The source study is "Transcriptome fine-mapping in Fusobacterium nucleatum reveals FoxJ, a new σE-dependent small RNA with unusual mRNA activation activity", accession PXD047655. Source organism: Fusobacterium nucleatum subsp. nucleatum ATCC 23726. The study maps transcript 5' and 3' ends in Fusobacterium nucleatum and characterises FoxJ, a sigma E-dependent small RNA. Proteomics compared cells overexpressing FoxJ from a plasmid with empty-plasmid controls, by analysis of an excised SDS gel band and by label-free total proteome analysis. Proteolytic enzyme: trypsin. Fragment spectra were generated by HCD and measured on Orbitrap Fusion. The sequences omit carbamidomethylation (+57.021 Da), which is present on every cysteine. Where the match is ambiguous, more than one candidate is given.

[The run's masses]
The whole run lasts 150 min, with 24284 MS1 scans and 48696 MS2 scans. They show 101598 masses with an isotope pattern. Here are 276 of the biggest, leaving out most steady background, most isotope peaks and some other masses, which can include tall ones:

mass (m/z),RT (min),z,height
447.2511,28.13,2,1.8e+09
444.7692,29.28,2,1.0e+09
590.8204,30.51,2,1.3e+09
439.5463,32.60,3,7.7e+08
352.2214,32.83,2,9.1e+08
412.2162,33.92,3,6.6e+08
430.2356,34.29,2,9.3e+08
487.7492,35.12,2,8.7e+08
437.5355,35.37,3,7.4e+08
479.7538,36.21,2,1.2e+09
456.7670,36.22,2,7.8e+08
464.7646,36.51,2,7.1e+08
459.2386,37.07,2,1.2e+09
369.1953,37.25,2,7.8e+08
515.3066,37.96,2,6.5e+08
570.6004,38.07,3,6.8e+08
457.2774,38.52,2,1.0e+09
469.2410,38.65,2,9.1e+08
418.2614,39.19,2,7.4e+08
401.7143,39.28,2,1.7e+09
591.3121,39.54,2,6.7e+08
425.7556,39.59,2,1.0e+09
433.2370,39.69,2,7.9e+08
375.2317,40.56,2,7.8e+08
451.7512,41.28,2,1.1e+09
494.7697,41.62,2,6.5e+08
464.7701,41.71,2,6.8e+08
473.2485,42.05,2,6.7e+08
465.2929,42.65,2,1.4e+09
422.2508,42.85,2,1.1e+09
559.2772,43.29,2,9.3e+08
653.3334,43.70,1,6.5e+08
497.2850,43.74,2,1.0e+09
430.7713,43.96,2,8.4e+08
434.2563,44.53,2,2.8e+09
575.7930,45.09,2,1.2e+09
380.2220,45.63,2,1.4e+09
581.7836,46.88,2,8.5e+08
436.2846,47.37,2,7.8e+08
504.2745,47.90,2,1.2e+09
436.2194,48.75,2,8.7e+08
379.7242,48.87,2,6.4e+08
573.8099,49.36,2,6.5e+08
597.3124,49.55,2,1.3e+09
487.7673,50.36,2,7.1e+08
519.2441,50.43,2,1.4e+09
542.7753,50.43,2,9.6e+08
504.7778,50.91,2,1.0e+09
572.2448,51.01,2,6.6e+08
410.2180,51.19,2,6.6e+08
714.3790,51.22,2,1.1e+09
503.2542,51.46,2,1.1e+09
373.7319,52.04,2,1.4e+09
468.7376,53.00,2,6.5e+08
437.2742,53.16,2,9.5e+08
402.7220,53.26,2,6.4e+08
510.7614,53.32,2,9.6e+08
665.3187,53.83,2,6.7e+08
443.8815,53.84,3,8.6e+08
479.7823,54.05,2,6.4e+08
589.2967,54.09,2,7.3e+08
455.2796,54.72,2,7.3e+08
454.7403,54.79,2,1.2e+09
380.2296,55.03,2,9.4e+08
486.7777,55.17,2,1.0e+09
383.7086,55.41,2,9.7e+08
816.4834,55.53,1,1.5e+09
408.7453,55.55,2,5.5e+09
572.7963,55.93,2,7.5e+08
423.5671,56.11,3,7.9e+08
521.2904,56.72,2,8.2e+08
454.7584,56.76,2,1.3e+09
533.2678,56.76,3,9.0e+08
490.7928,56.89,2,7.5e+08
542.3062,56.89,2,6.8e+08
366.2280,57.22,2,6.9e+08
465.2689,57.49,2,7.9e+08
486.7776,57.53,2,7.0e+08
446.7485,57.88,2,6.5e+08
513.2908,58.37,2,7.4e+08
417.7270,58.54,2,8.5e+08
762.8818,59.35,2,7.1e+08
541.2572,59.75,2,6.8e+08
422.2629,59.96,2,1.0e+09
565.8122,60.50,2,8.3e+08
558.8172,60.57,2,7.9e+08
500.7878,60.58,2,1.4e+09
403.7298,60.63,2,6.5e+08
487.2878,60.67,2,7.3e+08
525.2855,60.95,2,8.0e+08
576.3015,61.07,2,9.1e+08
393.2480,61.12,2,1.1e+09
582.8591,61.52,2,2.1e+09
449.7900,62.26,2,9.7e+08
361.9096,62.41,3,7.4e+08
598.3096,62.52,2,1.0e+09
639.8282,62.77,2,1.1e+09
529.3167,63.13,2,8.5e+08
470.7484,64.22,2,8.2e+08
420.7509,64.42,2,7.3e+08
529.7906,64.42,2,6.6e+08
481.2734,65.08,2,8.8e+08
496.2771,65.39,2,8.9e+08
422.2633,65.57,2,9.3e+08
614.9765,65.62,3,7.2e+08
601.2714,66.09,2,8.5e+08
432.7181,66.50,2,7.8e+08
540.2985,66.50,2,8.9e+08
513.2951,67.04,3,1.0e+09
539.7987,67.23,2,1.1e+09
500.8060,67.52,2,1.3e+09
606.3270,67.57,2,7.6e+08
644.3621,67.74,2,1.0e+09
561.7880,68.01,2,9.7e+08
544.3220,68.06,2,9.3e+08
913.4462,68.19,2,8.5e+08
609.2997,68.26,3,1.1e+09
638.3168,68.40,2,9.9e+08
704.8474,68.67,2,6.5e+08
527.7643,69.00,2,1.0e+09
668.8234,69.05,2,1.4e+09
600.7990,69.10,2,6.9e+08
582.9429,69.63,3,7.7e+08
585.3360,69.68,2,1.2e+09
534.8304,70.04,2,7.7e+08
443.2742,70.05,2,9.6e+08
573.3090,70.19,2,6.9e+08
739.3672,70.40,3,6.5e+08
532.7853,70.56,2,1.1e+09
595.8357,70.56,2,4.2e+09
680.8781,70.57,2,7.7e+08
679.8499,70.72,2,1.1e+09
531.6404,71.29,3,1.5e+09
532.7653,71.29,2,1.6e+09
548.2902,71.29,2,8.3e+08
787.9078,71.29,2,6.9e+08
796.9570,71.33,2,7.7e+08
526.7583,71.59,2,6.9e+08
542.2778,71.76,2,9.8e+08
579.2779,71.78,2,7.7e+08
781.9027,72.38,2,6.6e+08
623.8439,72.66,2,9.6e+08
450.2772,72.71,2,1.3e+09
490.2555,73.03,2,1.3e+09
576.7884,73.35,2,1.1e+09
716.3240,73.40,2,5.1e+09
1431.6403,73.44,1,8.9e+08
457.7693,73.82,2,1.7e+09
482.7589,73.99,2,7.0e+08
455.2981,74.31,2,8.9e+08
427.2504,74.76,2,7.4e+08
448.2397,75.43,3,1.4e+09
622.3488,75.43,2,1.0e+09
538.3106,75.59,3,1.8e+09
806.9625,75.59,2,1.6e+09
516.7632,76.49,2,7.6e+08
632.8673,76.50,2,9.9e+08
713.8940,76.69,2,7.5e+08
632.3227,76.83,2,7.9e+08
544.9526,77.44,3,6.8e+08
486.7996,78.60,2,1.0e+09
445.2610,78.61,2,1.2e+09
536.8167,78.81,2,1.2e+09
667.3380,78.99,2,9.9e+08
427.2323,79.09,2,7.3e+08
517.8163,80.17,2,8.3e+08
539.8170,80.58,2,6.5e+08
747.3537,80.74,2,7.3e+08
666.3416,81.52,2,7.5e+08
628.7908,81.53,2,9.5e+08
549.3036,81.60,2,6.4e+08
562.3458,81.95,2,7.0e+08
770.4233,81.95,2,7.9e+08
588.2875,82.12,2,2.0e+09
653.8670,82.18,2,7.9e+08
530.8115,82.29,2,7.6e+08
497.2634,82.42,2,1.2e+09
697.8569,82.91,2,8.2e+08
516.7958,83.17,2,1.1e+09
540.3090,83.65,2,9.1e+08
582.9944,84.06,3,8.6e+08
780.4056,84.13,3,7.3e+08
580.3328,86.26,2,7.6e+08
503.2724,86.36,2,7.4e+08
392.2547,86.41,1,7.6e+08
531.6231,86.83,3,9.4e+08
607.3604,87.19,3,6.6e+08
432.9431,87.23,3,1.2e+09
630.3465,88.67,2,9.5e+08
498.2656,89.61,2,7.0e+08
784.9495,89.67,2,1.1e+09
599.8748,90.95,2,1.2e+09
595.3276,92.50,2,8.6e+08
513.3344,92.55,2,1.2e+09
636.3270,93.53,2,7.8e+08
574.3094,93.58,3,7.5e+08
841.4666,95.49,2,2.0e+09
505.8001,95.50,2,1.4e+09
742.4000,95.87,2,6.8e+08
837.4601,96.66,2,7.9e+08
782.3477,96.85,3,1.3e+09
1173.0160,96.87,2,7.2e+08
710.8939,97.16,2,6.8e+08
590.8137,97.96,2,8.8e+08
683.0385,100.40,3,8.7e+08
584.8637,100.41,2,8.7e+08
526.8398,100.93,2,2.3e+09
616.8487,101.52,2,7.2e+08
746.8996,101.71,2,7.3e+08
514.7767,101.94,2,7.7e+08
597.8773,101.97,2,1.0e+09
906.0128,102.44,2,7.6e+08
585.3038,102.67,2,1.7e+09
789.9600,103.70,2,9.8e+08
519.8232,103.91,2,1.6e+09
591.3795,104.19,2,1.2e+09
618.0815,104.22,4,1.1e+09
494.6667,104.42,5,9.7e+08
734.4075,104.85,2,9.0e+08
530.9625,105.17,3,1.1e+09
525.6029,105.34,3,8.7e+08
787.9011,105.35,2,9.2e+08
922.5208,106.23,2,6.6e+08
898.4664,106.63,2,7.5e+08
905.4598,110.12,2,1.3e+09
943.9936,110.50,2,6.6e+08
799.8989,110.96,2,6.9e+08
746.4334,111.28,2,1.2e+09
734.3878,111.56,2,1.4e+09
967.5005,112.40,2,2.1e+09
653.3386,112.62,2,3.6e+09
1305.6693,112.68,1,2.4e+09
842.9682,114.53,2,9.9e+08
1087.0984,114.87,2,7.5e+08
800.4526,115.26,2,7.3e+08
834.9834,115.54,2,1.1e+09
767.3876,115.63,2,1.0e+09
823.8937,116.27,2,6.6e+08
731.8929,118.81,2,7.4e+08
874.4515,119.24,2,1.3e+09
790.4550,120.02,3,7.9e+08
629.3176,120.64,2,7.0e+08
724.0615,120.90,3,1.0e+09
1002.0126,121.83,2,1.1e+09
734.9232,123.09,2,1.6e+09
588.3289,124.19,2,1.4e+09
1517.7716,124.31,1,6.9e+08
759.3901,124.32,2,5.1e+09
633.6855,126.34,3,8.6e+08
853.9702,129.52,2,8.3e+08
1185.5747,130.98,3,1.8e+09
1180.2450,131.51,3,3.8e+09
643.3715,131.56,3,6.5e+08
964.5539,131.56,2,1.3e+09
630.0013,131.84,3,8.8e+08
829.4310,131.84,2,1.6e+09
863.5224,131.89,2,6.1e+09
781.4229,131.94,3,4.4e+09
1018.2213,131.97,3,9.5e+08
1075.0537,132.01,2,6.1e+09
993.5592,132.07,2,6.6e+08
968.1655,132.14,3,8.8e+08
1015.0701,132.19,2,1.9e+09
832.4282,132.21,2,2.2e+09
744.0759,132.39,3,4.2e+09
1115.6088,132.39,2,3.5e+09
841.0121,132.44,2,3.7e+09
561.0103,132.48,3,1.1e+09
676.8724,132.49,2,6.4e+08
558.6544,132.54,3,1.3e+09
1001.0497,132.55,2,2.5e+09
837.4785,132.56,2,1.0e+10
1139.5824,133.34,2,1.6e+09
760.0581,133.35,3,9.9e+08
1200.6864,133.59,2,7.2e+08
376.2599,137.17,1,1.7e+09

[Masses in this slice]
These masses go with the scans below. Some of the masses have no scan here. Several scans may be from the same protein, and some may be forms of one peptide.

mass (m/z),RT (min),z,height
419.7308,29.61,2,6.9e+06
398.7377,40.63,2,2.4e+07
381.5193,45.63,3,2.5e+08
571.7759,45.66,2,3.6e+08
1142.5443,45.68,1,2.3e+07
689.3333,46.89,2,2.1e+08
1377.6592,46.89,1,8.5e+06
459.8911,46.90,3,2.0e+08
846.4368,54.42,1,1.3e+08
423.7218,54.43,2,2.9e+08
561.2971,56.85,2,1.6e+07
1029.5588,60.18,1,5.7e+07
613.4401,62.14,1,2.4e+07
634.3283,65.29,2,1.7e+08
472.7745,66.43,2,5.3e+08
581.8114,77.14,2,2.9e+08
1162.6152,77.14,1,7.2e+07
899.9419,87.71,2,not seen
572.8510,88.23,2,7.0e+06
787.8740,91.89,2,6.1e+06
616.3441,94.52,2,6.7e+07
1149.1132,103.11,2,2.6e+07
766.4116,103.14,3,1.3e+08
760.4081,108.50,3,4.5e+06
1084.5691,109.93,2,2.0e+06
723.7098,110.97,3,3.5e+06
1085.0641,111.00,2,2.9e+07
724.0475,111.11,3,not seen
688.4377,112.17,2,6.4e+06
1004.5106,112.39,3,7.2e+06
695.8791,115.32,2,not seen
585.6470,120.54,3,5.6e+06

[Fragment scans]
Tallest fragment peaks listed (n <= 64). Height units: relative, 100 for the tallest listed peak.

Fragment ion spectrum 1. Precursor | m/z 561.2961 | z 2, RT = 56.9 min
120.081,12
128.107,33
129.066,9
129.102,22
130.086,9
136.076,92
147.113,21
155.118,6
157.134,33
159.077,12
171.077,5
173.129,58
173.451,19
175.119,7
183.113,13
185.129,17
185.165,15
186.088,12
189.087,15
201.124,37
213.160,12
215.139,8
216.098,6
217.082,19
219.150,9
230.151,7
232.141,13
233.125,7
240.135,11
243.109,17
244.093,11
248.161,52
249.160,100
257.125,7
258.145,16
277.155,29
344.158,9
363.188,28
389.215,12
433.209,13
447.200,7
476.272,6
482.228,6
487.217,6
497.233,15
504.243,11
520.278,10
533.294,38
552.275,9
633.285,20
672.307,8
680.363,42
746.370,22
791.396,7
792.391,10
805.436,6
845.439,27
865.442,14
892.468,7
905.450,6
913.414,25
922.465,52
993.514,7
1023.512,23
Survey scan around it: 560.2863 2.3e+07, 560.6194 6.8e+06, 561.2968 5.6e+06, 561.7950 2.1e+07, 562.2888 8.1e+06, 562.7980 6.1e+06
What each peak is:
* 147.113 = y1
* 389.215 = y3
* 504.243 = y4
* 633.285 = y5
* 746.370 = y6
* 845.439 = y7
* 277.155 = b2
* 129.102 = y1-H2O
* 130.086 = y1-NH3
* 258.145 = y2-NH3
* 487.217 = y4-NH3
* 249.160 = a2
* 136.076 = Y immonium
Best match: YIVLEDNQK
Confidence in the match: 0.99
Competing matches: n/a
Source protein: Glycosyltransferase, group 1 family protein (HMPREF0397_0424, D5RB39)
Apparently also in the isolation window: VTGGQFGIDTK, charge 2, m/z 561.79; its peaks: b2 201.124, y2 248.161, y3 363.188, y4 476.272, y5 533.294, y6 680.363, y8 865.442, y9 922.465, y10 1023.512

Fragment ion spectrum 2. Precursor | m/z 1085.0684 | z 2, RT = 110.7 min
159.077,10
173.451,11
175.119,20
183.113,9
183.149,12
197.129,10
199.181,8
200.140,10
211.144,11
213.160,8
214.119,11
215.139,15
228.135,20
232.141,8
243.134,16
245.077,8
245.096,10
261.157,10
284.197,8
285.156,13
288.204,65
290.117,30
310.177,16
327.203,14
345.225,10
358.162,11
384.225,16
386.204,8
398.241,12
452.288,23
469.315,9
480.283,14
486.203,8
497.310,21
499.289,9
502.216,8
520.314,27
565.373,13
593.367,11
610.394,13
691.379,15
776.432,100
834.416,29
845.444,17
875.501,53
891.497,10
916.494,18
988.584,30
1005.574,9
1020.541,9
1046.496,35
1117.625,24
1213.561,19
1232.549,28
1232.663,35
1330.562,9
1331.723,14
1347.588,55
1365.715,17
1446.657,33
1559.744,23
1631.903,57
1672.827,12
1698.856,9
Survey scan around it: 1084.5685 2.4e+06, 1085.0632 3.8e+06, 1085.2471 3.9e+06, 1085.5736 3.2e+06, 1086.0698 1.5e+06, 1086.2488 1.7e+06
What each peak is:
* 175.119 = y1
* 232.141 = y2
* 345.225 = y3
* 834.416 = y7
* 1046.496 = y9
* 1347.588 = y12
* 1446.657 = y13
* 1559.744 = y14
* 1672.827 = y15
* 284.197 = b3
* 398.241 = b4
* 497.310 = b5
* 610.394 = b6
* 1330.562 = y12-NH3
* 480.283 = b5-NH3
* 593.367 = b6-NH3
* 469.315 = a5
* 285.156 = int(GLN)
* 327.203 = int(LNV)
* 384.225 = int(GLNV)
Best match: LGLNVLLVN(deam)GEPDQMTEIGR
Confidence in the match: 0.99
Competing matches: n/a
Source protein: N-acetyl sugar amidotransferase (HMPREF0397_1941, D5RFF6)

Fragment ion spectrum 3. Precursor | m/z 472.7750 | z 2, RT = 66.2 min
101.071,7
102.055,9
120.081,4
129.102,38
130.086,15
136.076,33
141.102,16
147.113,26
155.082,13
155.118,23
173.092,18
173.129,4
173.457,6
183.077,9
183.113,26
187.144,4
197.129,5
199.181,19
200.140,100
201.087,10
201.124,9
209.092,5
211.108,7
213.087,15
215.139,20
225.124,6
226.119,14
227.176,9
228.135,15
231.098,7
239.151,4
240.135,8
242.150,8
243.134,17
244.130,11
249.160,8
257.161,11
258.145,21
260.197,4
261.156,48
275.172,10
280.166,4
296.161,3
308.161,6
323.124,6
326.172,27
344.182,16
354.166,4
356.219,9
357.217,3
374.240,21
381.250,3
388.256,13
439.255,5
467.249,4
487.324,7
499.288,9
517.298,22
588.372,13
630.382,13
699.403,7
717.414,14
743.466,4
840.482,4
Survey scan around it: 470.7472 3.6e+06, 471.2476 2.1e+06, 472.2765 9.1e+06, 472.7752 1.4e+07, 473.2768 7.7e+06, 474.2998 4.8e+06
What each peak is:
* 147.113 = y1
* 261.156 = y2
* 374.240 = y3
* 487.324 = y4
* 588.372 = y5
* 717.414 = y6
* 228.135 = b2
* 129.102 = y1-H2O
* 130.086 = y1-NH3
* 244.130 = y2-NH3
* 357.217 = y3-NH3
* 699.403 = y6-H2O
* 211.108 = b2-NH3
* 200.140 = a2
* 326.172 = int(IET-H2O)
* 344.182 = int(IET)
* 102.055 = E immonium
Best match: NIETLINK
Confidence in the match: 0.50
Competing matches: NLETIINK (0.50)
Source protein: N-acetyl sugar amidotransferase (HMPREF0397_1941, D5RFF6)

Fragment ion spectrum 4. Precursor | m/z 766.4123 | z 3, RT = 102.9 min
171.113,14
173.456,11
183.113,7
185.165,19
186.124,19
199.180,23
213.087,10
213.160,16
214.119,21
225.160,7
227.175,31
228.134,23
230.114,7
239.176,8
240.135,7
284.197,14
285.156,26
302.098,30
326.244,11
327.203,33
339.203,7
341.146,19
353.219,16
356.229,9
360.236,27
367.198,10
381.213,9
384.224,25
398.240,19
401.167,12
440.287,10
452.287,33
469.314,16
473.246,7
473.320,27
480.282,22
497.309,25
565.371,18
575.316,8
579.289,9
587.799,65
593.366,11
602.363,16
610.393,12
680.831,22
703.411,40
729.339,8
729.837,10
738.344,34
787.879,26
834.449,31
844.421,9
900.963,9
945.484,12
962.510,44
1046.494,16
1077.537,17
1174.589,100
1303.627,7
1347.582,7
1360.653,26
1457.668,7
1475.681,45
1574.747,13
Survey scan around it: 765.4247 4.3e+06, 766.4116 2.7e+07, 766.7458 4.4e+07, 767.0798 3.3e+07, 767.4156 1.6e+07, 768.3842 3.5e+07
Relative to scan 2, the neutral mass is about 128.09 Da heavier. Recurring here: scan 2's b3, b4, b5 and b6. Moved by the same mass: that scan's y2 to 360.236 (y3 here), y3 to 473.320 (y4 here), y7 to 962.510 (y8 here), y9 to 1174.589 (y10 here), y12 to 1475.681 (y13 here).
What each peak is:
* 360.236 = y3
* 473.320 = y4
* 602.363 = y5
* 703.411 = y6
* 834.449 = y7
* 962.510 = y8
* 1077.537 = y9
* 1174.589 = y10
* 587.799 = y10++
* 1303.627 = y11
* 1360.653 = y12
* 680.831 = y12++
* 1475.681 = y13
* 738.344 = y13++
* 1574.747 = y14
* 787.879 = y14++
* 844.421 = y15++
* 900.963 = y16++
* 171.113 = b2
* 284.197 = b3
* 398.240 = b4
* 497.309 = b5
* 610.393 = b6
* 945.484 = y8-NH3
* 473.246 = y8-NH3++
* 579.289 = y10-NH3++
* 1457.668 = y13-H2O
* 729.339 = y13-H2O++
* 729.837 = y13-NH3++
* 381.213 = b4-NH3
* 480.282 = b5-NH3
* 593.366 = b6-NH3
* 469.314 = a5
* 185.165 = int(VL-CO)
* 186.124 = int(NV-CO)
* 199.180 = int(LL-CO)
* 213.087 = int(PD)
* 213.160 = int(VL)
* 214.119 = int(NV)
* 227.175 = int(LL)
* 228.134 = int(LN)
* 285.156 = int(GLN)
* 302.098 = int(N(deam)GE)
* 326.244 = int(VLL)
* 327.203 = int(LNV)
* 341.146 = int(PDQ)
* 384.224 = int(GLNV)
* 401.167 = int(VN(deam)GE)
* 440.287 = int(LNVL)
Best match: LGLNVLLVN(deam)GEPDQMTEIGRK
Confidence in the match: 0.99
Competing matches: n/a
Source protein: N-acetyl sugar amidotransferase (HMPREF0397_1941, D5RFF6)

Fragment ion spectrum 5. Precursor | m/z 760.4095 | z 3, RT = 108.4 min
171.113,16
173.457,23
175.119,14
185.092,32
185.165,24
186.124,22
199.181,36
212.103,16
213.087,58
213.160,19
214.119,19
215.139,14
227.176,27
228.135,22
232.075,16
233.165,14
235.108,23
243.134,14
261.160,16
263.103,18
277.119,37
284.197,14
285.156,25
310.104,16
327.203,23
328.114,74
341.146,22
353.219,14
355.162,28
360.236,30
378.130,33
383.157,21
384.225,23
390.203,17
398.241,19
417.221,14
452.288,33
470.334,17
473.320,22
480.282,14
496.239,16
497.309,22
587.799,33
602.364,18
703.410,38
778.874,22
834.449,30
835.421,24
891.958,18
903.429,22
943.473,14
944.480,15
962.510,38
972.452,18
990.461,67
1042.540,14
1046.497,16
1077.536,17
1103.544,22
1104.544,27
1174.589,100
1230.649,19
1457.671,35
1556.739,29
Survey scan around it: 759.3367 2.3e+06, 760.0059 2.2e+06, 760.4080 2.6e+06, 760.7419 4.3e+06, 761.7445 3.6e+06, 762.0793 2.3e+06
Compared with scan 4, the neutral mass is about 18.01 Da lighter. The peaks in common include that scan's y4, y5, y6, y7, y8, y9, y10 and y10++. Shifted by that mass, divided by the ion's charge: scan 4's y13 to 1457.671, y14 to 1556.739, y14++ to 778.874, y15++ to 835.421, y16++ to 891.958.
What each peak is:
* 360.236 = y3
* 473.320 = y4
* 602.364 = y5
* 703.410 = y6
* 834.449 = y7
* 962.510 = y8
* 1077.536 = y9
* 1174.589 = y10
* 587.799 = y10++
* 1457.671 = y13
* 1556.739 = y14
* 778.874 = y14++
* 835.421 = y15++
* 891.958 = y16++
* 171.113 = b2
* 284.197 = b3
* 398.241 = b4
* 497.309 = b5
* 480.282 = b5-NH3
* 285.156 = int(GLN)
* 327.203 = int(LNV)
* 341.146 = int(PDQ)
* 383.157 = int(VN(-nh3)GE)
* 384.225 = int(GLNV)
Best match: LGLNVLLVN(-nh3)GEPDQMTEIGRK
Confidence in the match: 0.70
Competing matches: n/a
Source protein: N-acetyl sugar amidotransferase (HMPREF0397_1941, D5RFF6), if the peptide is right

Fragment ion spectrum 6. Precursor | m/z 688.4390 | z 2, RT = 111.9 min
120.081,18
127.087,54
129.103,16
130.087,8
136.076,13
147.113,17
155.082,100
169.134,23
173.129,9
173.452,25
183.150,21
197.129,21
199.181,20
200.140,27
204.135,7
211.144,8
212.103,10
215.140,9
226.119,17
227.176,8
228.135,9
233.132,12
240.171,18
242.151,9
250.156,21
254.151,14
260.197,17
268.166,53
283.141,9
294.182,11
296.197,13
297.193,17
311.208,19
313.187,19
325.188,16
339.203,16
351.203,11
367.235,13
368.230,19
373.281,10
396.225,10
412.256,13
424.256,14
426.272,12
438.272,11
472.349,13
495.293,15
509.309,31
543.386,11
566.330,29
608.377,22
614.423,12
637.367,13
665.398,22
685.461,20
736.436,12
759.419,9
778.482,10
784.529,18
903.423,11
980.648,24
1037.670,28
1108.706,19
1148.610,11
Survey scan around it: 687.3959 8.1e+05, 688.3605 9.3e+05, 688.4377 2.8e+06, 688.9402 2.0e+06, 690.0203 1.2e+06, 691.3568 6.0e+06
What each peak is:
* 147.113 = y1
* 260.197 = y2
* 373.281 = y3
* 472.349 = y4
* 543.386 = y5
* 614.423 = y6
* 685.461 = y7
* 784.529 = y8
* 980.648 = y10
* 1037.670 = y11
* 1108.706 = y12
* 155.082 = b2
* 268.166 = b3
* 339.203 = b4
* 396.225 = b5
* 129.103 = y1-H2O
* 130.087 = y1-NH3
* 250.156 = b3-H2O
* 127.087 = a2
* 240.171 = a3
* 311.208 = a4
* 368.230 = a5
* 169.134 = int(PV-CO)
* 183.150 = int(PL-CO)
* 197.129 = int(PV)
* 199.181 = int(IL-CO)
* 211.144 = int(PL)
* 226.119 = int(AGP)
* 227.176 = int(IL)
* 242.151 = int(LAG)
* 254.151 = int(GPV)
* 296.197 = int(PVV)
* 313.187 = int(VAAA)
* 325.188 = int(AGPV)
* 367.235 = int(PVVA)
* 438.272 = int(PVVAA)
* 509.309 = int(PVVAAA)
Best match: GPLAGPVVAAAVILK
Confidence in the match: 0.99
Competing matches: n/a
Source protein: Ribonuclease HII (rnhB, Q8RDX3)

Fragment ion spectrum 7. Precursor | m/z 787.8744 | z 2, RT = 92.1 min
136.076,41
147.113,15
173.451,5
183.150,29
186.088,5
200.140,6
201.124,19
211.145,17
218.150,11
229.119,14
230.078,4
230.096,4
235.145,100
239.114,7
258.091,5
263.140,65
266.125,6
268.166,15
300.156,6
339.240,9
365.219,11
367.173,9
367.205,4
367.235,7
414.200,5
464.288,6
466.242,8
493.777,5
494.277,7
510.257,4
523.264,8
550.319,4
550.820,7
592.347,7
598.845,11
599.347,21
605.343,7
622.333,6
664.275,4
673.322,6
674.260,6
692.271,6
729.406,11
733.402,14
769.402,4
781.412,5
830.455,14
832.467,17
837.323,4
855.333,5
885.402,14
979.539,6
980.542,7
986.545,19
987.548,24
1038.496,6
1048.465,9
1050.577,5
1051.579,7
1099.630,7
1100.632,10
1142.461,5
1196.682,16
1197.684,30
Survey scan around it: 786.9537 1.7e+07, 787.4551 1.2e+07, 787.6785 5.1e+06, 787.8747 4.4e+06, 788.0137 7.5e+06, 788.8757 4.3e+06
What each peak is:
* 147.113 = y1
* 510.257 = y4
* 673.322 = y5
* 885.402 = y7
* 1048.465 = y8
* 229.119 = b2
* 300.156 = b3
* 414.200 = b4
* 201.124 = a2
* 136.076 = Y immonium
Best match: DLANIYPDYSFEK
Confidence in the match: 0.99
Competing matches: n/a
Source protein: Ribonuclease HII (rnhB, Q8RDX3)
Apparently also in the isolation window: YVLPLGVTHQVFAK, charge 2, m/z 786.45; its peaks: y2 218.150, b2 263.140, y3 365.219, y4 464.288, y5 592.347, y6 729.406, y7 830.455, y9 986.545, y10 1099.630, y11 1196.682

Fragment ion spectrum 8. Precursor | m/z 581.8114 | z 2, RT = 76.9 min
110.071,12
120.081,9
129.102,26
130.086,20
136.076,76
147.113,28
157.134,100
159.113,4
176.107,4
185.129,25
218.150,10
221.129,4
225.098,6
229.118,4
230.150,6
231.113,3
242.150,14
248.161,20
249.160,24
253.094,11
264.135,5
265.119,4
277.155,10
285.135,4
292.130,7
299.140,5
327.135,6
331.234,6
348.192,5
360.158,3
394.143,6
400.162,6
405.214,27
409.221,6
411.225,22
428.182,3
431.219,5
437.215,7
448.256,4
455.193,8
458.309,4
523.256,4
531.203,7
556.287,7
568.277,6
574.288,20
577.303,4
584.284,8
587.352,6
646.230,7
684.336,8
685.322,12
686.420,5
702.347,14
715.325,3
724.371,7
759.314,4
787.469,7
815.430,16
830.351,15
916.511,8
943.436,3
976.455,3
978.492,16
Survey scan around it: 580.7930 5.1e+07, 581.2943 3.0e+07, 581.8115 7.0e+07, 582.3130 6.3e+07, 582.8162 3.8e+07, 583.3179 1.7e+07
What each peak is:
* 147.113 = y1
* 248.161 = y2
* 411.225 = y3
* 574.288 = y4
* 702.347 = y5
* 815.430 = y6
* 978.492 = y7
* 185.129 = b2
* 348.192 = b3
* 129.102 = y1-H2O
* 130.086 = y1-NH3
* 230.150 = y2-H2O
* 684.336 = y5-H2O
* 685.322 = y5-NH3
* 157.134 = a2
* 242.150 = int(LQ)
* 249.160 = int(IY-CO)
* 264.135 = int(QY-CO)
* 265.119 = int(YT)
* 277.155 = int(IY)
* 292.130 = int(QY)
* 299.140 = int(YY-CO)
* 327.135 = int(YY)
* 405.214 = int(YLQ)
* 428.182 = int(YYT)
* 455.193 = int(QYY)
* 568.277 = int(YLQY)
* 136.076 = Y immonium
Best match: AIYLQYYTK
Confidence in the match: 0.99
Competing matches: n/a
Source protein: N-acetyl sugar amidotransferase (HMPREF0397_1941, D5RFF6)
Apparently also in the isolation window: ALDHFMDLAK, charge 2, m/z 580.79; its peaks: y2 218.150, y3 331.234, b4 437.215, y5 577.303, b5 584.284, b6 715.325, y6 724.371, b7 830.351, b8 943.436, y8 976.455

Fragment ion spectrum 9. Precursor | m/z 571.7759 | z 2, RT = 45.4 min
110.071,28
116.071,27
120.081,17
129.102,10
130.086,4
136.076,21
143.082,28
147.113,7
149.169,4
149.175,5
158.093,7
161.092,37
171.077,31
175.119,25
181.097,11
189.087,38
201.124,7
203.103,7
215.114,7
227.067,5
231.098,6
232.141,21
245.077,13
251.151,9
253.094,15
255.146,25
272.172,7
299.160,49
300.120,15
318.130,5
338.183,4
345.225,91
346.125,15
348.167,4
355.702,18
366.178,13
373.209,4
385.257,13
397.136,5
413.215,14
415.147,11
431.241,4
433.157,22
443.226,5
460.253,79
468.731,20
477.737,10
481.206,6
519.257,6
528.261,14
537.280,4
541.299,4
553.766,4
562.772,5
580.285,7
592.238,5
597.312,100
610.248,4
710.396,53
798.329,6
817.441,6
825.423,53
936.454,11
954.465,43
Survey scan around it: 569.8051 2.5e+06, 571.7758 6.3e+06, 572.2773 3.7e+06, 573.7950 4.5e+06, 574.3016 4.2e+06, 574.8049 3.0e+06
What each peak is:
* 175.119 = y1
* 232.141 = y2
* 345.225 = y3
* 460.253 = y4
* 597.312 = y5
* 299.160 = y5++
* 710.396 = y6
* 355.702 = y6++
* 825.423 = y7
* 413.215 = y7++
* 954.465 = y8
* 477.737 = y8++
* 528.261 = y9++
* 189.087 = b2
* 318.130 = b3
* 433.157 = b4
* 798.329 = b7
* 158.093 = y1-NH3
* 215.114 = y2-NH3
* 443.226 = y4-NH3
* 580.285 = y5-NH3
* 936.454 = y8-H2O
* 468.731 = y8-H2O++
* 519.257 = y9-H2O++
* 171.077 = b2-H2O
* 300.120 = b3-H2O
* 415.147 = b4-H2O
* 161.092 = a2
* 562.772 = precursor-H2O++
* 203.103 = int(TE-CO)
* 227.067 = int(ED-H2O)
* 231.098 = int(TE)
* 245.077 = int(ED)
* 251.151 = int(LH)
* 253.094 = int(HD)
* 346.125 = int(TED)
* 366.178 = int(DLH)
* 481.206 = int(DLHD)
* 110.071 = H immonium
Best match: STEDLHDLGR
Confidence in the match: 0.99
Competing matches: n/a
Source protein: N-acetyl sugar amidotransferase (HMPREF0397_1941, D5RFF6)

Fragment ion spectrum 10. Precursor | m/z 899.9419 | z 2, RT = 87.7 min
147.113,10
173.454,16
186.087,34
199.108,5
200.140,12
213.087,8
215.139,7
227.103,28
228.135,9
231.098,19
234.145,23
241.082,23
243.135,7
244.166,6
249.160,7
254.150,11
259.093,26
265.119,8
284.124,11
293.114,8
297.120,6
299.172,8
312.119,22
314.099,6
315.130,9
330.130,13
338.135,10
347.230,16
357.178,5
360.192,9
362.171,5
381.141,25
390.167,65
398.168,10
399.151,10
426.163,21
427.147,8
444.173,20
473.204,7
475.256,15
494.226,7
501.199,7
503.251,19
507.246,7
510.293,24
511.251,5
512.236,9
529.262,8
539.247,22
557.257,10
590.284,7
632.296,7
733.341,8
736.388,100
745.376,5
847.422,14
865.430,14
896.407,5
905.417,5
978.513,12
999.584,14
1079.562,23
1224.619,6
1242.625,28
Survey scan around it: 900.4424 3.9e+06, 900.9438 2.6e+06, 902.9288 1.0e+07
What each peak is:
* 147.113 = y1
* 234.145 = y2
* 347.230 = y3
* 510.293 = y4
* 736.388 = y6
* 865.430 = y7
* 978.513 = y8
* 1079.562 = y9
* 1242.625 = y10
* 259.093 = b2
* 330.130 = b3
* 444.173 = b4
* 557.257 = b5
* 847.422 = y7-H2O
* 1224.619 = y10-H2O
* 241.082 = b2-H2O
* 312.119 = b3-H2O
* 426.163 = b4-H2O
* 427.147 = b4-NH3
* 539.247 = b5-H2O
* 231.098 = a2
* 529.262 = a5
* 186.087 = int(AN)
* 199.108 = int(EP-CO)
* 200.140 = int(NI-CO)
* 215.139 = int(TL)
* 227.103 = int(EP)
* 228.135 = int(NI)
* 243.135 = int(LE)
* 265.119 = int(YT)
* 293.114 = int(EY)
* 297.120 = int(EAN-H2O)
* 299.172 = int(ANI)
* 315.130 = int(EAN)
* 390.167 = int(PEY)
* 503.251 = int(PEYI)
* 507.246 = int(YTLE)
* 590.284 = int(PEYIS)
Best match: EEANIYTLEPEYISK
Confidence in the match: 0.99
Competing matches: n/a
Source protein: Universal bacterial protein YeaZ (yeaZ, D5REG8)

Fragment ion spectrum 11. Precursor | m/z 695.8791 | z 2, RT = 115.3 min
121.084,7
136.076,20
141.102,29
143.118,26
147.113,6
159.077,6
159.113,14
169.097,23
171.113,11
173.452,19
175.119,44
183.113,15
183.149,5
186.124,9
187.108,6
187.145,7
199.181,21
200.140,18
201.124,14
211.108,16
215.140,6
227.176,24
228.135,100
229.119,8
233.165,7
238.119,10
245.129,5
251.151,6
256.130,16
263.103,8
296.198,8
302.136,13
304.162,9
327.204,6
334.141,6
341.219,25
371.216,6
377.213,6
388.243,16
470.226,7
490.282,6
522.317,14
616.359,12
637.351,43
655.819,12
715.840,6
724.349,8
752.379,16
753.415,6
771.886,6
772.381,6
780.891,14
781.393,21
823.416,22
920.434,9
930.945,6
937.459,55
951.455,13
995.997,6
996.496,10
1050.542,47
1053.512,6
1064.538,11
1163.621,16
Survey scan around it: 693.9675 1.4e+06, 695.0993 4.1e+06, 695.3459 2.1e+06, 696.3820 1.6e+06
What each peak is:
* 175.119 = y1
* 490.282 = y4
* 637.351 = y5
* 752.379 = y6
* 823.416 = y7
* 937.459 = y8
* 1050.542 = y9
* 1163.621 = y10
* 228.135 = b2
* 341.219 = b3
* 920.434 = y8-NH3
* 211.108 = b2-NH3
* 200.140 = a2
* 199.181 = int(IL-CO)
* 227.176 = int(IL)
* 263.103 = int(DF)
* 334.141 = int(ADF)
Best match: LNILNADFLAMR
Confidence in the match: 0.50
Competing matches: INILNADFLAMR (0.50)
Source protein: Ribonuclease HII (rnhB, Q8RDX3)

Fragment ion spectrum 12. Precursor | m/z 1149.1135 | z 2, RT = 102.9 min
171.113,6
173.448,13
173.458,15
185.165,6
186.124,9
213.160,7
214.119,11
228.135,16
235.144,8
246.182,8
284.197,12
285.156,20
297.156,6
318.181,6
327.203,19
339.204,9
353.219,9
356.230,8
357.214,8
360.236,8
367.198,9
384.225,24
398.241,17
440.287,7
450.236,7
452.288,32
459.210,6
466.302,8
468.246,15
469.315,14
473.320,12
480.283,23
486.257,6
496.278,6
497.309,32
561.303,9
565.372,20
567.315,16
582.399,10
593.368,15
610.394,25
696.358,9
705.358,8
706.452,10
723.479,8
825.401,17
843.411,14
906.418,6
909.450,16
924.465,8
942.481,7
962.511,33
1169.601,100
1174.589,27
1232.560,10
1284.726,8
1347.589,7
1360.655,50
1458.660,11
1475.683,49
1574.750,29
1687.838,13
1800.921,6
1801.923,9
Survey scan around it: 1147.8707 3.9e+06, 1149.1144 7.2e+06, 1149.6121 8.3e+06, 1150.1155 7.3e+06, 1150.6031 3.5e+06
Same neutral mass as scan 4, at another charge and at about the same time. The peaks in common include that scan's b6, y3, y4, y8, y10, y12, y13 and y14.
What each peak is:
* 360.236 = y3
* 473.320 = y4
* 962.511 = y8
* 1174.589 = y10
* 1360.655 = y12
* 1475.683 = y13
* 1574.750 = y14
* 1687.838 = y15
* 1800.921 = y16
* 171.113 = b2
* 284.197 = b3
* 398.241 = b4
* 497.309 = b5
* 610.394 = b6
* 723.479 = b7
* 1458.660 = y13-NH3
* 480.283 = b5-NH3
* 593.368 = b6-NH3
* 706.452 = b7-NH3
* 469.315 = a5
* 582.399 = a6
* 285.156 = int(GLN)
* 327.203 = int(LNV)
* 384.225 = int(GLNV)
* 440.287 = int(LNVL)
* 1801.923 = y16 13C
Best match: LGLNVLLVN(deam)GEPDQMTEIGRK
Confidence in the match: 0.99
Competing matches: n/a
Source protein: N-acetyl sugar amidotransferase (HMPREF0397_1941, D5RFF6)

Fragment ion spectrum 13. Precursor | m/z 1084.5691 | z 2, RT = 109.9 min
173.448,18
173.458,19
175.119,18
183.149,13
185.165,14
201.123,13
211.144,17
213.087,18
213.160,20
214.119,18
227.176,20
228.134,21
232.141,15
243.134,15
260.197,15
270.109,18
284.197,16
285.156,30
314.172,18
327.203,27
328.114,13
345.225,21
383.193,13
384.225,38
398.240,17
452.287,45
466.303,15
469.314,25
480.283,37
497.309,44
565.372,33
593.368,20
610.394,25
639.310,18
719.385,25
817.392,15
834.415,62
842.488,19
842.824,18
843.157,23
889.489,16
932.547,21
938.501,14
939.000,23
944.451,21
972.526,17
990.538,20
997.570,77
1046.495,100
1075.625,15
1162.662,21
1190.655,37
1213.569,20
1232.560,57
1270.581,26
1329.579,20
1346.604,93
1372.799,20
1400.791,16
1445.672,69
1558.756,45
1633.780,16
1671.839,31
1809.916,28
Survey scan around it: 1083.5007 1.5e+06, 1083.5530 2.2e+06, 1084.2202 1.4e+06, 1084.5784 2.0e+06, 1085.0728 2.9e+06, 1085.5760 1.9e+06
Compared with scan 2, the neutral mass is about 1.00 Da lighter. Recurring here: that scan's b4, b5, b6, y1, y2, y3, y7 and y9. Moved by the same mass: scan 2's y12 to 1346.604, y13 to 1445.672, y14 to 1558.756, y15 to 1671.839.
What each peak is:
* 175.119 = y1
* 232.141 = y2
* 345.225 = y3
* 834.415 = y7
* 1046.495 = y9
* 1232.560 = y11
* 1346.604 = y12
* 1445.672 = y13
* 1558.756 = y14
* 1671.839 = y15
* 284.197 = b3
* 398.240 = b4
* 497.309 = b5
* 610.394 = b6
* 817.392 = y7-NH3
* 1329.579 = y12-NH3
* 480.283 = b5-NH3
* 593.368 = b6-NH3
* 469.314 = a5
* 185.165 = int(VL-CO)
* 213.087 = int(PD)
* 213.160 = int(VL)
* 214.119 = int(NV)
* 227.176 = int(LL)
* 228.134 = int(LN)
* 243.134 = int(EI)
* 285.156 = int(GLN)
* 327.203 = int(LNV)
* 384.225 = int(GLNV)
Best match: LGLNVLLVNGEPDQMTEIGR
Confidence in the match: 0.99
Competing matches: n/a
Source protein: N-acetyl sugar amidotransferase (HMPREF0397_1941, D5RFF6)

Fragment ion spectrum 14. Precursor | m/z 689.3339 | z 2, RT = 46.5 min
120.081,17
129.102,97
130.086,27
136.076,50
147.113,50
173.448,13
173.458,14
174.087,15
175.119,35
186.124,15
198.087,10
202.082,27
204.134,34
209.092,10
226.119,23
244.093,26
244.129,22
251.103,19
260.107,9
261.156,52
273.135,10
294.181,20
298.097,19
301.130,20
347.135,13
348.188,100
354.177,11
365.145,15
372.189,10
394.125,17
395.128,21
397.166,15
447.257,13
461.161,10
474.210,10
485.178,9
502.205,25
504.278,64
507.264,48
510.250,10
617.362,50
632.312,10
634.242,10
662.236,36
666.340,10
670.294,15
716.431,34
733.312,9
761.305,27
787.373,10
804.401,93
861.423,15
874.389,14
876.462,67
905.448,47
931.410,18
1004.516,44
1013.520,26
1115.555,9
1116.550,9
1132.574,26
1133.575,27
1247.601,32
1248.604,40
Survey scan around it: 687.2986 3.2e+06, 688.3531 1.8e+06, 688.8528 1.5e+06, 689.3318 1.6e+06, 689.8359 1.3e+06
What each peak is:
* 147.113 = y1
* 204.134 = y2
* 261.156 = y3
* 348.188 = y4
* 447.257 = y5
* 504.278 = y6
* 617.362 = y7
* 716.431 = y8
* 876.462 = y9
* 1013.520 = y10
* 507.264 = y10++
* 632.312 = y12++
* 202.082 = b2
* 365.145 = b3
* 502.205 = b4
* 662.236 = b5
* 761.305 = b6
* 874.389 = b7
* 931.410 = b8
* 129.102 = y1-H2O
* 130.086 = y1-NH3
* 186.124 = y2-H2O
* 244.129 = y3-NH3
* 347.135 = b3-H2O
* 485.178 = b4-NH3
* 174.087 = a2
* 474.210 = a4
* 634.242 = a5
* 733.312 = a6
* 251.103 = int(SY)
* 260.107 = int(CV)
* 273.135 = int(YH-CO)
* 298.097 = int(HC)
* 301.130 = int(YH)
* 397.166 = int(HCV)
* 461.161 = int(YHC)
* 510.250 = int(HCVI)
* 136.076 = Y immonium
Best match: NSYHCVIGVSGGK
Confidence in the match: 0.99
Competing matches: n/a
Source protein: N-acetyl sugar amidotransferase (HMPREF0397_1941, D5RFF6)
Apparently also in the isolation window: KDQVTPAGQFER, charge 2, m/z 688.35; its peaks: y1 175.119, b3 372.189, y7 804.401, y8 905.448, y9 1004.516, y10 1132.574, y11 1247.601

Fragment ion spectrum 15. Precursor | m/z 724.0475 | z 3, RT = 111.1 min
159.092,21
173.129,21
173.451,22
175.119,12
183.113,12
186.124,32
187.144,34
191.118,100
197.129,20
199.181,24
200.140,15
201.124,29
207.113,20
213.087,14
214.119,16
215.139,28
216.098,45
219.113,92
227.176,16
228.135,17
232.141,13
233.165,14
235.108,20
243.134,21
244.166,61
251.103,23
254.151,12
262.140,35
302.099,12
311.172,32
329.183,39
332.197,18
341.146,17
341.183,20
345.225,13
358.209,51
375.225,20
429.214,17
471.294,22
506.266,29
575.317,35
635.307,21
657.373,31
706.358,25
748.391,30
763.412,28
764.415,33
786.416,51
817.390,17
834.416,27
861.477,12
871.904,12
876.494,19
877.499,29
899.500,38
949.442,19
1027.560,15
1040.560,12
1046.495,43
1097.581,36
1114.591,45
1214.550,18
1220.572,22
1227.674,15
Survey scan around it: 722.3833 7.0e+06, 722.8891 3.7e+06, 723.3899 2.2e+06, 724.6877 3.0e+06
What each peak is:
* 175.119 = y1
* 232.141 = y2
* 345.225 = y3
* 575.317 = y5
* 706.358 = y6
* 834.416 = y7
* 949.442 = y8
* 1046.495 = y9
* 817.390 = y7-NH3
* 1214.550 = y11-H2O
Best match: LGLNVLLVN(deam)GEPDQMTEIGR at M+1
Confidence in the match: 0.70
Competing matches: LGLN(deam)VLLVNGEPDQMTEIGR at M+1 (0.20)
Source protein: N-acetyl sugar amidotransferase (HMPREF0397_1941, D5RFF6)

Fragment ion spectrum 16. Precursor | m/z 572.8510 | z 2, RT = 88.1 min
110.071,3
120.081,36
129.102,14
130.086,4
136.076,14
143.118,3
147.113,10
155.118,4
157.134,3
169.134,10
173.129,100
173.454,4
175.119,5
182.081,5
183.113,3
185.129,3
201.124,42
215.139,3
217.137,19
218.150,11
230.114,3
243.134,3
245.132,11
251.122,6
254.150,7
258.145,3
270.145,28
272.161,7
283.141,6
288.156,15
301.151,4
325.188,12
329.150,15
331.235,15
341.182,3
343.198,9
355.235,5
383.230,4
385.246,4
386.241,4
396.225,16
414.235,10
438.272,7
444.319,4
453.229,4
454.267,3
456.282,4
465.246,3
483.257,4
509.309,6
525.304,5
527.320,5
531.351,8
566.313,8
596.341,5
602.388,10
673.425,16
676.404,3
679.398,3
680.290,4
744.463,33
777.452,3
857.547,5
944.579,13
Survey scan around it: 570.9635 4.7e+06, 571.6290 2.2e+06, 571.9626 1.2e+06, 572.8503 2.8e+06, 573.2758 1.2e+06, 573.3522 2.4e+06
What each peak is:
* 147.113 = y1
* 218.150 = y2
* 331.235 = y3
* 444.319 = y4
* 531.351 = y5
* 602.388 = y6
* 673.425 = y7
* 744.463 = y8
* 857.547 = y9
* 944.579 = y10
* 201.124 = b2
* 288.156 = b3
* 129.102 = y1-H2O
* 130.086 = y1-NH3
* 183.113 = b2-H2O
* 270.145 = b3-H2O
* 383.230 = b4-H2O
* 454.267 = b5-H2O
* 525.304 = b6-H2O
* 596.341 = b7-H2O
* 173.129 = a2
* 157.134 = int(IA-CO)
* 185.129 = int(IA)
* 230.114 = int(AAS)
* 254.150 = int(SIA-H2O)
* 272.161 = int(SIA)
* 301.151 = int(AAAS)
* 343.198 = int(SIAA)
* 385.246 = int(LSIA)
Best match: SLSIAAASIIAK
Confidence in the match: 0.99
Competing matches: n/a
Source protein: Ribonuclease HII (rnhB, Q8RDX3)

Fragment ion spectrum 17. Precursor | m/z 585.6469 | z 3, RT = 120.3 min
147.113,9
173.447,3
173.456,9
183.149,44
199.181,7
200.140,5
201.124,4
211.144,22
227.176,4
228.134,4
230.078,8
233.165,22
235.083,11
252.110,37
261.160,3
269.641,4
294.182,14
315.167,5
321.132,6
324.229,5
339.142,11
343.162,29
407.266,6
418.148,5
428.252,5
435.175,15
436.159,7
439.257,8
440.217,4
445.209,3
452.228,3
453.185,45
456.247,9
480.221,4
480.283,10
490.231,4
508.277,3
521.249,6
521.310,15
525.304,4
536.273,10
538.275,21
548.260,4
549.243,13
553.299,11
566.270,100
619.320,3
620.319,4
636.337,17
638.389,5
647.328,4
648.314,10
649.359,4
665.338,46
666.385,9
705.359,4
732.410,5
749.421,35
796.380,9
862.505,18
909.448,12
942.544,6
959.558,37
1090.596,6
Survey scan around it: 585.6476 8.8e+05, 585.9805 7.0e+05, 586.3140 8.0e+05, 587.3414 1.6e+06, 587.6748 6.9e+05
What each peak is:
* 147.113 = y1
* 294.182 = y2
* 407.266 = y3
* 521.310 = y4
* 261.160 = y4++
* 636.337 = y5
* 749.421 = y6
* 862.505 = y7
* 959.558 = y8
* 480.283 = y8++
* 1090.596 = y9
* 252.110 = b2
* 339.142 = b3
* 453.185 = b4
* 566.270 = b5
* 665.338 = b6
* 796.380 = b7
* 235.083 = b2-NH3
* 321.132 = b3-H2O
* 435.175 = b4-H2O
* 436.159 = b4-NH3
* 548.260 = b5-H2O
* 549.243 = b5-NH3
* 647.328 = b6-H2O
* 648.314 = b6-NH3
* 538.275 = a5
* 183.149 = int(PI-CO)
* 199.181 = int(II-CO)
* 200.140 = int(NI-CO)
* 211.144 = int(PI)
* 227.176 = int(II)
* 228.134 = int(NI)
* 230.078 = int(DN)
* 315.167 = int(SNI)
* 324.229 = int(PII)
* 343.162 = int(IDN)
* 439.257 = int(PIID)
* 452.228 = int(HSNI)
* 456.247 = int(IIDN)
* 490.231 = int(DNLF)
* 553.299 = int(PIIDN)
* 666.385 = int(PIIDNL)
Best match: NHSNIVMPIIDNLFK
Confidence in the match: 0.99
Competing matches: n/a
Source protein: Universal bacterial protein YeaZ (yeaZ, D5REG8)

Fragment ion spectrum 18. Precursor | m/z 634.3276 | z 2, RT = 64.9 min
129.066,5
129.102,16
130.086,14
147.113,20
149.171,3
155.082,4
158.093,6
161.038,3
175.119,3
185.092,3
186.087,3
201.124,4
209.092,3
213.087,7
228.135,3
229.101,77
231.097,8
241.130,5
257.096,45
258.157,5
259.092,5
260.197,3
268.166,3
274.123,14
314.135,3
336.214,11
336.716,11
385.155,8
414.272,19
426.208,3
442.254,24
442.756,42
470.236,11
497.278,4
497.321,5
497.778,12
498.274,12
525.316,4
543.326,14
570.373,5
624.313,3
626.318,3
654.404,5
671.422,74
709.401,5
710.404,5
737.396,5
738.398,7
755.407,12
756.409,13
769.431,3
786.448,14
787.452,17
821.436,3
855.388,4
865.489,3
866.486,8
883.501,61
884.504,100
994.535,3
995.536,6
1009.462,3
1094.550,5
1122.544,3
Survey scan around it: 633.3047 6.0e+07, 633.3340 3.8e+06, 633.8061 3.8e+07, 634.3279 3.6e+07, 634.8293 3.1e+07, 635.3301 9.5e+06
What each peak is:
* 147.113 = y1
* 260.197 = y2
* 414.272 = y4
* 570.373 = y5
* 671.422 = y6
* 336.214 = y6++
* 786.448 = y7
* 883.501 = y8
* 442.254 = y8++
* 994.535 = y9
* 274.123 = b2
* 385.155 = b3
* 129.102 = y1-H2O
* 130.086 = y1-NH3
* 865.489 = y8-H2O
* 268.166 = int(PGI)
* 314.135 = int(PDT)
* 470.236 = int(PDTR)
* 624.313 = int(PDTRPG)
Best match: CLQ(-nh3)PDTRPGIK
Confidence in the match: 0.75
Competing matches: n/a
Source protein: N-acetyl sugar amidotransferase (HMPREF0397_1941, D5RFF6), if the peptide is right

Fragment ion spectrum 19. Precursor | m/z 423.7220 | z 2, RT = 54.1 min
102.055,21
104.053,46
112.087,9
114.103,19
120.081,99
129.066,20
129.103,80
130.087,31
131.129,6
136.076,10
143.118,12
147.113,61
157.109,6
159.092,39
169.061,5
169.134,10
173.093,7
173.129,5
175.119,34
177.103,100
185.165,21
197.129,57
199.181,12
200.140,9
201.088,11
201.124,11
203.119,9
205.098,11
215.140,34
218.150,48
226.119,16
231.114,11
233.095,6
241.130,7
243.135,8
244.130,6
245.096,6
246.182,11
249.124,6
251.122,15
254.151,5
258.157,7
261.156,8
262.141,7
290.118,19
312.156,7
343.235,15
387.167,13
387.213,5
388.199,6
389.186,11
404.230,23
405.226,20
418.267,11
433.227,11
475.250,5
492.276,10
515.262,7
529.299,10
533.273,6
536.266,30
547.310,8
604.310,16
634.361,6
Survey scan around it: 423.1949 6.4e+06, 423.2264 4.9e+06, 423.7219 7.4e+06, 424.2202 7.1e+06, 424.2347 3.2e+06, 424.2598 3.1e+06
What each peak is:
* 147.113 = y1
* 218.150 = y2
* 404.230 = y3
* 533.273 = y4
* 604.310 = y5
* 243.135 = b2
* 129.103 = y1-H2O
* 130.087 = y1-NH3
* 200.140 = y2-H2O
* 201.124 = y2-NH3
* 515.262 = y4-H2O
* 102.055 = a1
* 215.140 = a2
* 387.167 = int(AEW)
* 159.092 = W immonium
Best match: EIAEWAK
Confidence in the match: 0.98
Competing matches: n/a
Source protein: N-acetyl sugar amidotransferase (HMPREF0397_1941, D5RFF6)

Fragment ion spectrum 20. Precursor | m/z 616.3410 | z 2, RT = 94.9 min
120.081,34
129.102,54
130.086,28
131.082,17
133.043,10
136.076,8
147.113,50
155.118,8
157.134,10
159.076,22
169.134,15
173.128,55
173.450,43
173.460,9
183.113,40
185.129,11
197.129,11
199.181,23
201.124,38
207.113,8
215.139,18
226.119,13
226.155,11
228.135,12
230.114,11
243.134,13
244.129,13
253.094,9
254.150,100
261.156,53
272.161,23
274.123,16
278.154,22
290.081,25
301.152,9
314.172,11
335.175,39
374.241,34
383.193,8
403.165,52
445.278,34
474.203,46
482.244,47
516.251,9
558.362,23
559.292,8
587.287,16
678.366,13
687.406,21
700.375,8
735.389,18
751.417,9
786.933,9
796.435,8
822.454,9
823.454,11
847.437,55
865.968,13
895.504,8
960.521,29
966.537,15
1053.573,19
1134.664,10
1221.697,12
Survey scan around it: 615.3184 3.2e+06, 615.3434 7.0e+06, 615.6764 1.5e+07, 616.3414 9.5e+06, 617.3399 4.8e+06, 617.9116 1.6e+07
What each peak is:
* 147.113 = y1
* 261.156 = y2
* 374.241 = y3
* 445.278 = y4
* 558.362 = y5
* 687.406 = y6
* 847.437 = y7
* 960.521 = y8
* 159.076 = b2
* 272.161 = b3
* 129.102 = y1-H2O
* 130.086 = y1-NH3
* 244.129 = y2-NH3
* 254.150 = b3-H2O
* 131.082 = a2
* 314.172 = int(ELA)
* 403.165 = int(LCE)
* 474.203 = int(CELA)
* 516.251 = int(ILCE)
* 133.043 = C(cam) immonium
Best match: ASILCELAINK
Confidence in the match: 0.50
Competing matches: ASILCELALNK (0.50)
Source protein: Universal bacterial protein YeaZ (yeaZ, D5REG8)
Apparently also in the isolation window: LSAAAIREPSLGPVFGMK, charge 3, m/z 615.34; its peaks: b2 201.124, y2 278.154, y3 335.175, y4 482.244, y6 678.366, y7 735.389

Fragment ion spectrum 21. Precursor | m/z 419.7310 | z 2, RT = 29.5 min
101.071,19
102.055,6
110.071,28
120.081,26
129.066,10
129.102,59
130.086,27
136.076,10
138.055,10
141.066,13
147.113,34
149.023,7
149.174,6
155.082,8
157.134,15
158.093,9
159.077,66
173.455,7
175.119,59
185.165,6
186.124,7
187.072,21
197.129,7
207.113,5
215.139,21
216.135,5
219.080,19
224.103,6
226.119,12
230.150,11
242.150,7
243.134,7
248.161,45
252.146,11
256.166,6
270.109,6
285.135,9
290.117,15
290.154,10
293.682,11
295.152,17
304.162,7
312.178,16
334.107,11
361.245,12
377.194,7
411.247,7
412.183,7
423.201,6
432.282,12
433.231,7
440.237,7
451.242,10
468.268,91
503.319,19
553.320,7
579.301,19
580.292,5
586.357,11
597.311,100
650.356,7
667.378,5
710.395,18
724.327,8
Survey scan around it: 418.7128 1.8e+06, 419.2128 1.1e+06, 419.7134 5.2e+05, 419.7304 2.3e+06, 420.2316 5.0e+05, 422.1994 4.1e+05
What each peak is:
* 175.119 = y1
* 312.178 = y2
* 411.247 = y3
* 468.268 = y4
* 597.311 = y5
* 710.395 = y6
* 129.066 = b2
* 242.150 = b3
* 158.093 = y1-NH3
* 295.152 = y2-NH3
* 451.242 = y4-NH3
* 579.301 = y5-H2O
* 290.154 = y5-H2O++
* 101.071 = a2
* 423.201 = int(EGVH)
* 102.055 = E immonium
* 110.071 = H immonium
Best match: GAIEGVHR
Confidence in the match: 0.99
Competing matches: n/a
Source protein: Ribonuclease HII (rnhB, Q8RDX3)

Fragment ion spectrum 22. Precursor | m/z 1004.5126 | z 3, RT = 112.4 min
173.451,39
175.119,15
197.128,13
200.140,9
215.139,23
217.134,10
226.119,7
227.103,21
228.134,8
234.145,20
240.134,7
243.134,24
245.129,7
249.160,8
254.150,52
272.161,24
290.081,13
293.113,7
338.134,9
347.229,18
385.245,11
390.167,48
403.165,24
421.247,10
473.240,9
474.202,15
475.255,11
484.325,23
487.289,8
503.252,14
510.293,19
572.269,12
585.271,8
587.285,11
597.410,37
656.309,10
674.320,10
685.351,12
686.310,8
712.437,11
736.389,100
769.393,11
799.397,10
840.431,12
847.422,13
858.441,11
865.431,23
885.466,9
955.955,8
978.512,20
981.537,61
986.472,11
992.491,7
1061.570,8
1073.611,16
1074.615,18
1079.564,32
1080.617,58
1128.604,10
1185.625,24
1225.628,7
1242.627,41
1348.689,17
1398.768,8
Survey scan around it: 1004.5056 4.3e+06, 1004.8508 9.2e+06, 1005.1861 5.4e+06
What each peak is:
* 234.145 = y2
* 347.229 = y3
* 510.293 = y4
* 736.389 = y6
* 865.431 = y7
* 978.512 = y8
* 1079.564 = y9
* 1242.627 = y10
* 272.161 = b3
* 385.245 = b4
* 674.320 = b6
* 858.441 = b8
* 885.466 = b16++
* 847.422 = y7-H2O
* 1225.628 = y21-NH3++
* 254.150 = b3-H2O
* 656.309 = b6-H2O
* 769.393 = b7-H2O
* 840.431 = b8-H2O
* 390.167 = int(PEY)
* 403.165 = int(LCE)
* 474.202 = int(CELA)
* 503.252 = int(PEYI)
Best match: ASILCELAINKEEANIYTLEPEYISK
Confidence in the match: 0.45
Competing matches: ASILCELALNKEEANIYTLEPEYISK (0.45)
Source protein: Universal bacterial protein YeaZ (yeaZ, D5REG8)

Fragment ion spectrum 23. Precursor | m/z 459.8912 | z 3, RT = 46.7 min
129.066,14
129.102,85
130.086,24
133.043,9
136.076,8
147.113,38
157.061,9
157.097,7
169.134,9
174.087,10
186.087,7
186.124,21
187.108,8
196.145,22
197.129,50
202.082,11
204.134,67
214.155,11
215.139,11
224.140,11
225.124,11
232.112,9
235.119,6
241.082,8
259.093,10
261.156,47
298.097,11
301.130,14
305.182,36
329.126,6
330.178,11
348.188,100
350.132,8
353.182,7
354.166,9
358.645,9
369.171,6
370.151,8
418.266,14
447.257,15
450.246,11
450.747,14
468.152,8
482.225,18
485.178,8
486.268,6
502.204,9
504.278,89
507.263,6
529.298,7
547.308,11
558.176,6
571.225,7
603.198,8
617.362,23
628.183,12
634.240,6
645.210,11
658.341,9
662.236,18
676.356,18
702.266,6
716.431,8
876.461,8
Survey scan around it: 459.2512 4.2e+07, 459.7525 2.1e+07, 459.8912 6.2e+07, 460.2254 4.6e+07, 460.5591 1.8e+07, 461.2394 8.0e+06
Same neutral mass as scan 14, at another charge and at about the same time. Shared peaks include that scan's y3, y4, y5, y6, y7, y8, y9 and y10++.
What each peak is:
* 147.113 = y1
* 204.134 = y2
* 261.156 = y3
* 348.188 = y4
* 447.257 = y5
* 504.278 = y6
* 617.362 = y7
* 716.431 = y8
* 876.461 = y9
* 507.263 = y10++
* 202.082 = b2
* 502.204 = b4
* 662.236 = b5
* 129.102 = y1-H2O
* 130.086 = y1-NH3
* 186.124 = y2-H2O
* 187.108 = y2-NH3
* 330.178 = y4-H2O
* 486.268 = y6-H2O
* 485.178 = b4-NH3
* 645.210 = b5-NH3
* 174.087 = a2
* 634.240 = a5
* 157.097 = int(GV)
* 298.097 = int(HC)
* 301.130 = int(YH)
* 133.043 = C(cam) immonium
* 136.076 = Y immonium
Best match: NSYHCVIGVSGGK
Confidence in the match: 0.99
Competing matches: n/a
Source protein: N-acetyl sugar amidotransferase (HMPREF0397_1941, D5RFF6)

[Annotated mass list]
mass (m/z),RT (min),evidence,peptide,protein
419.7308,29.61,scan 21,GAIEGVHR,rnhB
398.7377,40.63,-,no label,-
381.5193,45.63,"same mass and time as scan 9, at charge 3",STEDLHDLGR,N-acetyl sugar amidotransferase (D5RFF6)
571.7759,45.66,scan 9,STEDLHDLGR,N-acetyl sugar amidotransferase (D5RFF6)
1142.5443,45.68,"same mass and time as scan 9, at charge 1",STEDLHDLGR,N-acetyl sugar amidotransferase (D5RFF6)
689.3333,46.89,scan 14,NSYHCVIGVSGGK,N-acetyl sugar amidotransferase (D5RFF6)
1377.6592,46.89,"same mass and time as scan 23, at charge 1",NSYHCVIGVSGGK,N-acetyl sugar amidotransferase (D5RFF6)
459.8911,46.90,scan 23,NSYHCVIGVSGGK,N-acetyl sugar amidotransferase (D5RFF6)
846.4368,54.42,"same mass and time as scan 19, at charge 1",EIAEWAK,N-acetyl sugar amidotransferase (D5RFF6)
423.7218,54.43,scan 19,EIAEWAK,N-acetyl sugar amidotransferase (D5RFF6)
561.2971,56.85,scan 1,YIVLEDNQK,"Glycosyltransferase, group 1 family protein (D5RB39)"
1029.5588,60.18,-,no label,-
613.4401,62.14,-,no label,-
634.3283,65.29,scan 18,CLQ(-nh3)PDTRPGIK (uncertain),"N-acetyl sugar amidotransferase (D5RFF6), if the peptide is right"
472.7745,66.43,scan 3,NIETLINK (I or L uncertain),N-acetyl sugar amidotransferase (D5RFF6)
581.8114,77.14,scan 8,AIYLQYYTK,N-acetyl sugar amidotransferase (D5RFF6)
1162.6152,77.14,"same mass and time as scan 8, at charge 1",AIYLQYYTK,N-acetyl sugar amidotransferase (D5RFF6)
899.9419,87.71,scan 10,EEANIYTLEPEYISK,yeaZ
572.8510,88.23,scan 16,SLSIAAASIIAK,rnhB
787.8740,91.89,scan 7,DLANIYPDYSFEK,rnhB
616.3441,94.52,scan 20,ASILCELAINK (I or L uncertain),yeaZ
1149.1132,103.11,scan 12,LGLNVLLVN(deam)GEPDQMTEIGRK,N-acetyl sugar amidotransferase (D5RFF6)
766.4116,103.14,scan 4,LGLNVLLVN(deam)GEPDQMTEIGRK,N-acetyl sugar amidotransferase (D5RFF6)
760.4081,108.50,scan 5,LGLNVLLVN(-nh3)GEPDQMTEIGRK (uncertain),"N-acetyl sugar amidotransferase (D5RFF6), if the peptide is right"
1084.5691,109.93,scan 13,LGLNVLLVNGEPDQMTEIGR,N-acetyl sugar amidotransferase (D5RFF6)
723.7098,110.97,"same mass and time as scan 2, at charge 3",LGLNVLLVN(deam)GEPDQMTEIGR,N-acetyl sugar amidotransferase (D5RFF6)
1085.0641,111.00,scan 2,LGLNVLLVN(deam)GEPDQMTEIGR,N-acetyl sugar amidotransferase (D5RFF6)
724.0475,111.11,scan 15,LGLNVLLVN(deam)GEPDQMTEIGR at M+1 (uncertain),N-acetyl sugar amidotransferase (D5RFF6)
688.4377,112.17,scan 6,GPLAGPVVAAAVILK,rnhB
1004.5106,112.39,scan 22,ASILCELAINKEEANIYTLEPEYISK (I or L uncertain),yeaZ
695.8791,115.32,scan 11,LNILNADFLAMR (I or L uncertain),rnhB
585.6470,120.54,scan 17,NHSNIVMPIIDNLFK,yeaZ

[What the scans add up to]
- Scans 2, 3, 4, 8, 9, 12, 13, 14, 15, 19 and 23: 7 peptides of N-acetyl sugar amidotransferase (HMPREF0397_1941, D5RFF6). These scans cover residues 47-53, 58-70, 83-111, 231-239 and 259-268 of its 374 residues. Scans 5 and 18 may belong here too.
- Scans 6, 7, 11, 16 and 21: 5 peptides of Ribonuclease HII (rnhB, Q8RDX3). These scans cover residues 30-44, 90-101, 143-154, 163-175 and 192-199 of its 215 residues.
- Scans 10, 17, 20 and 22: 4 peptides of Universal bacterial protein YeaZ (yeaZ, D5REG8). These scans cover residues 35-49 and 182-207 of its 214 residues.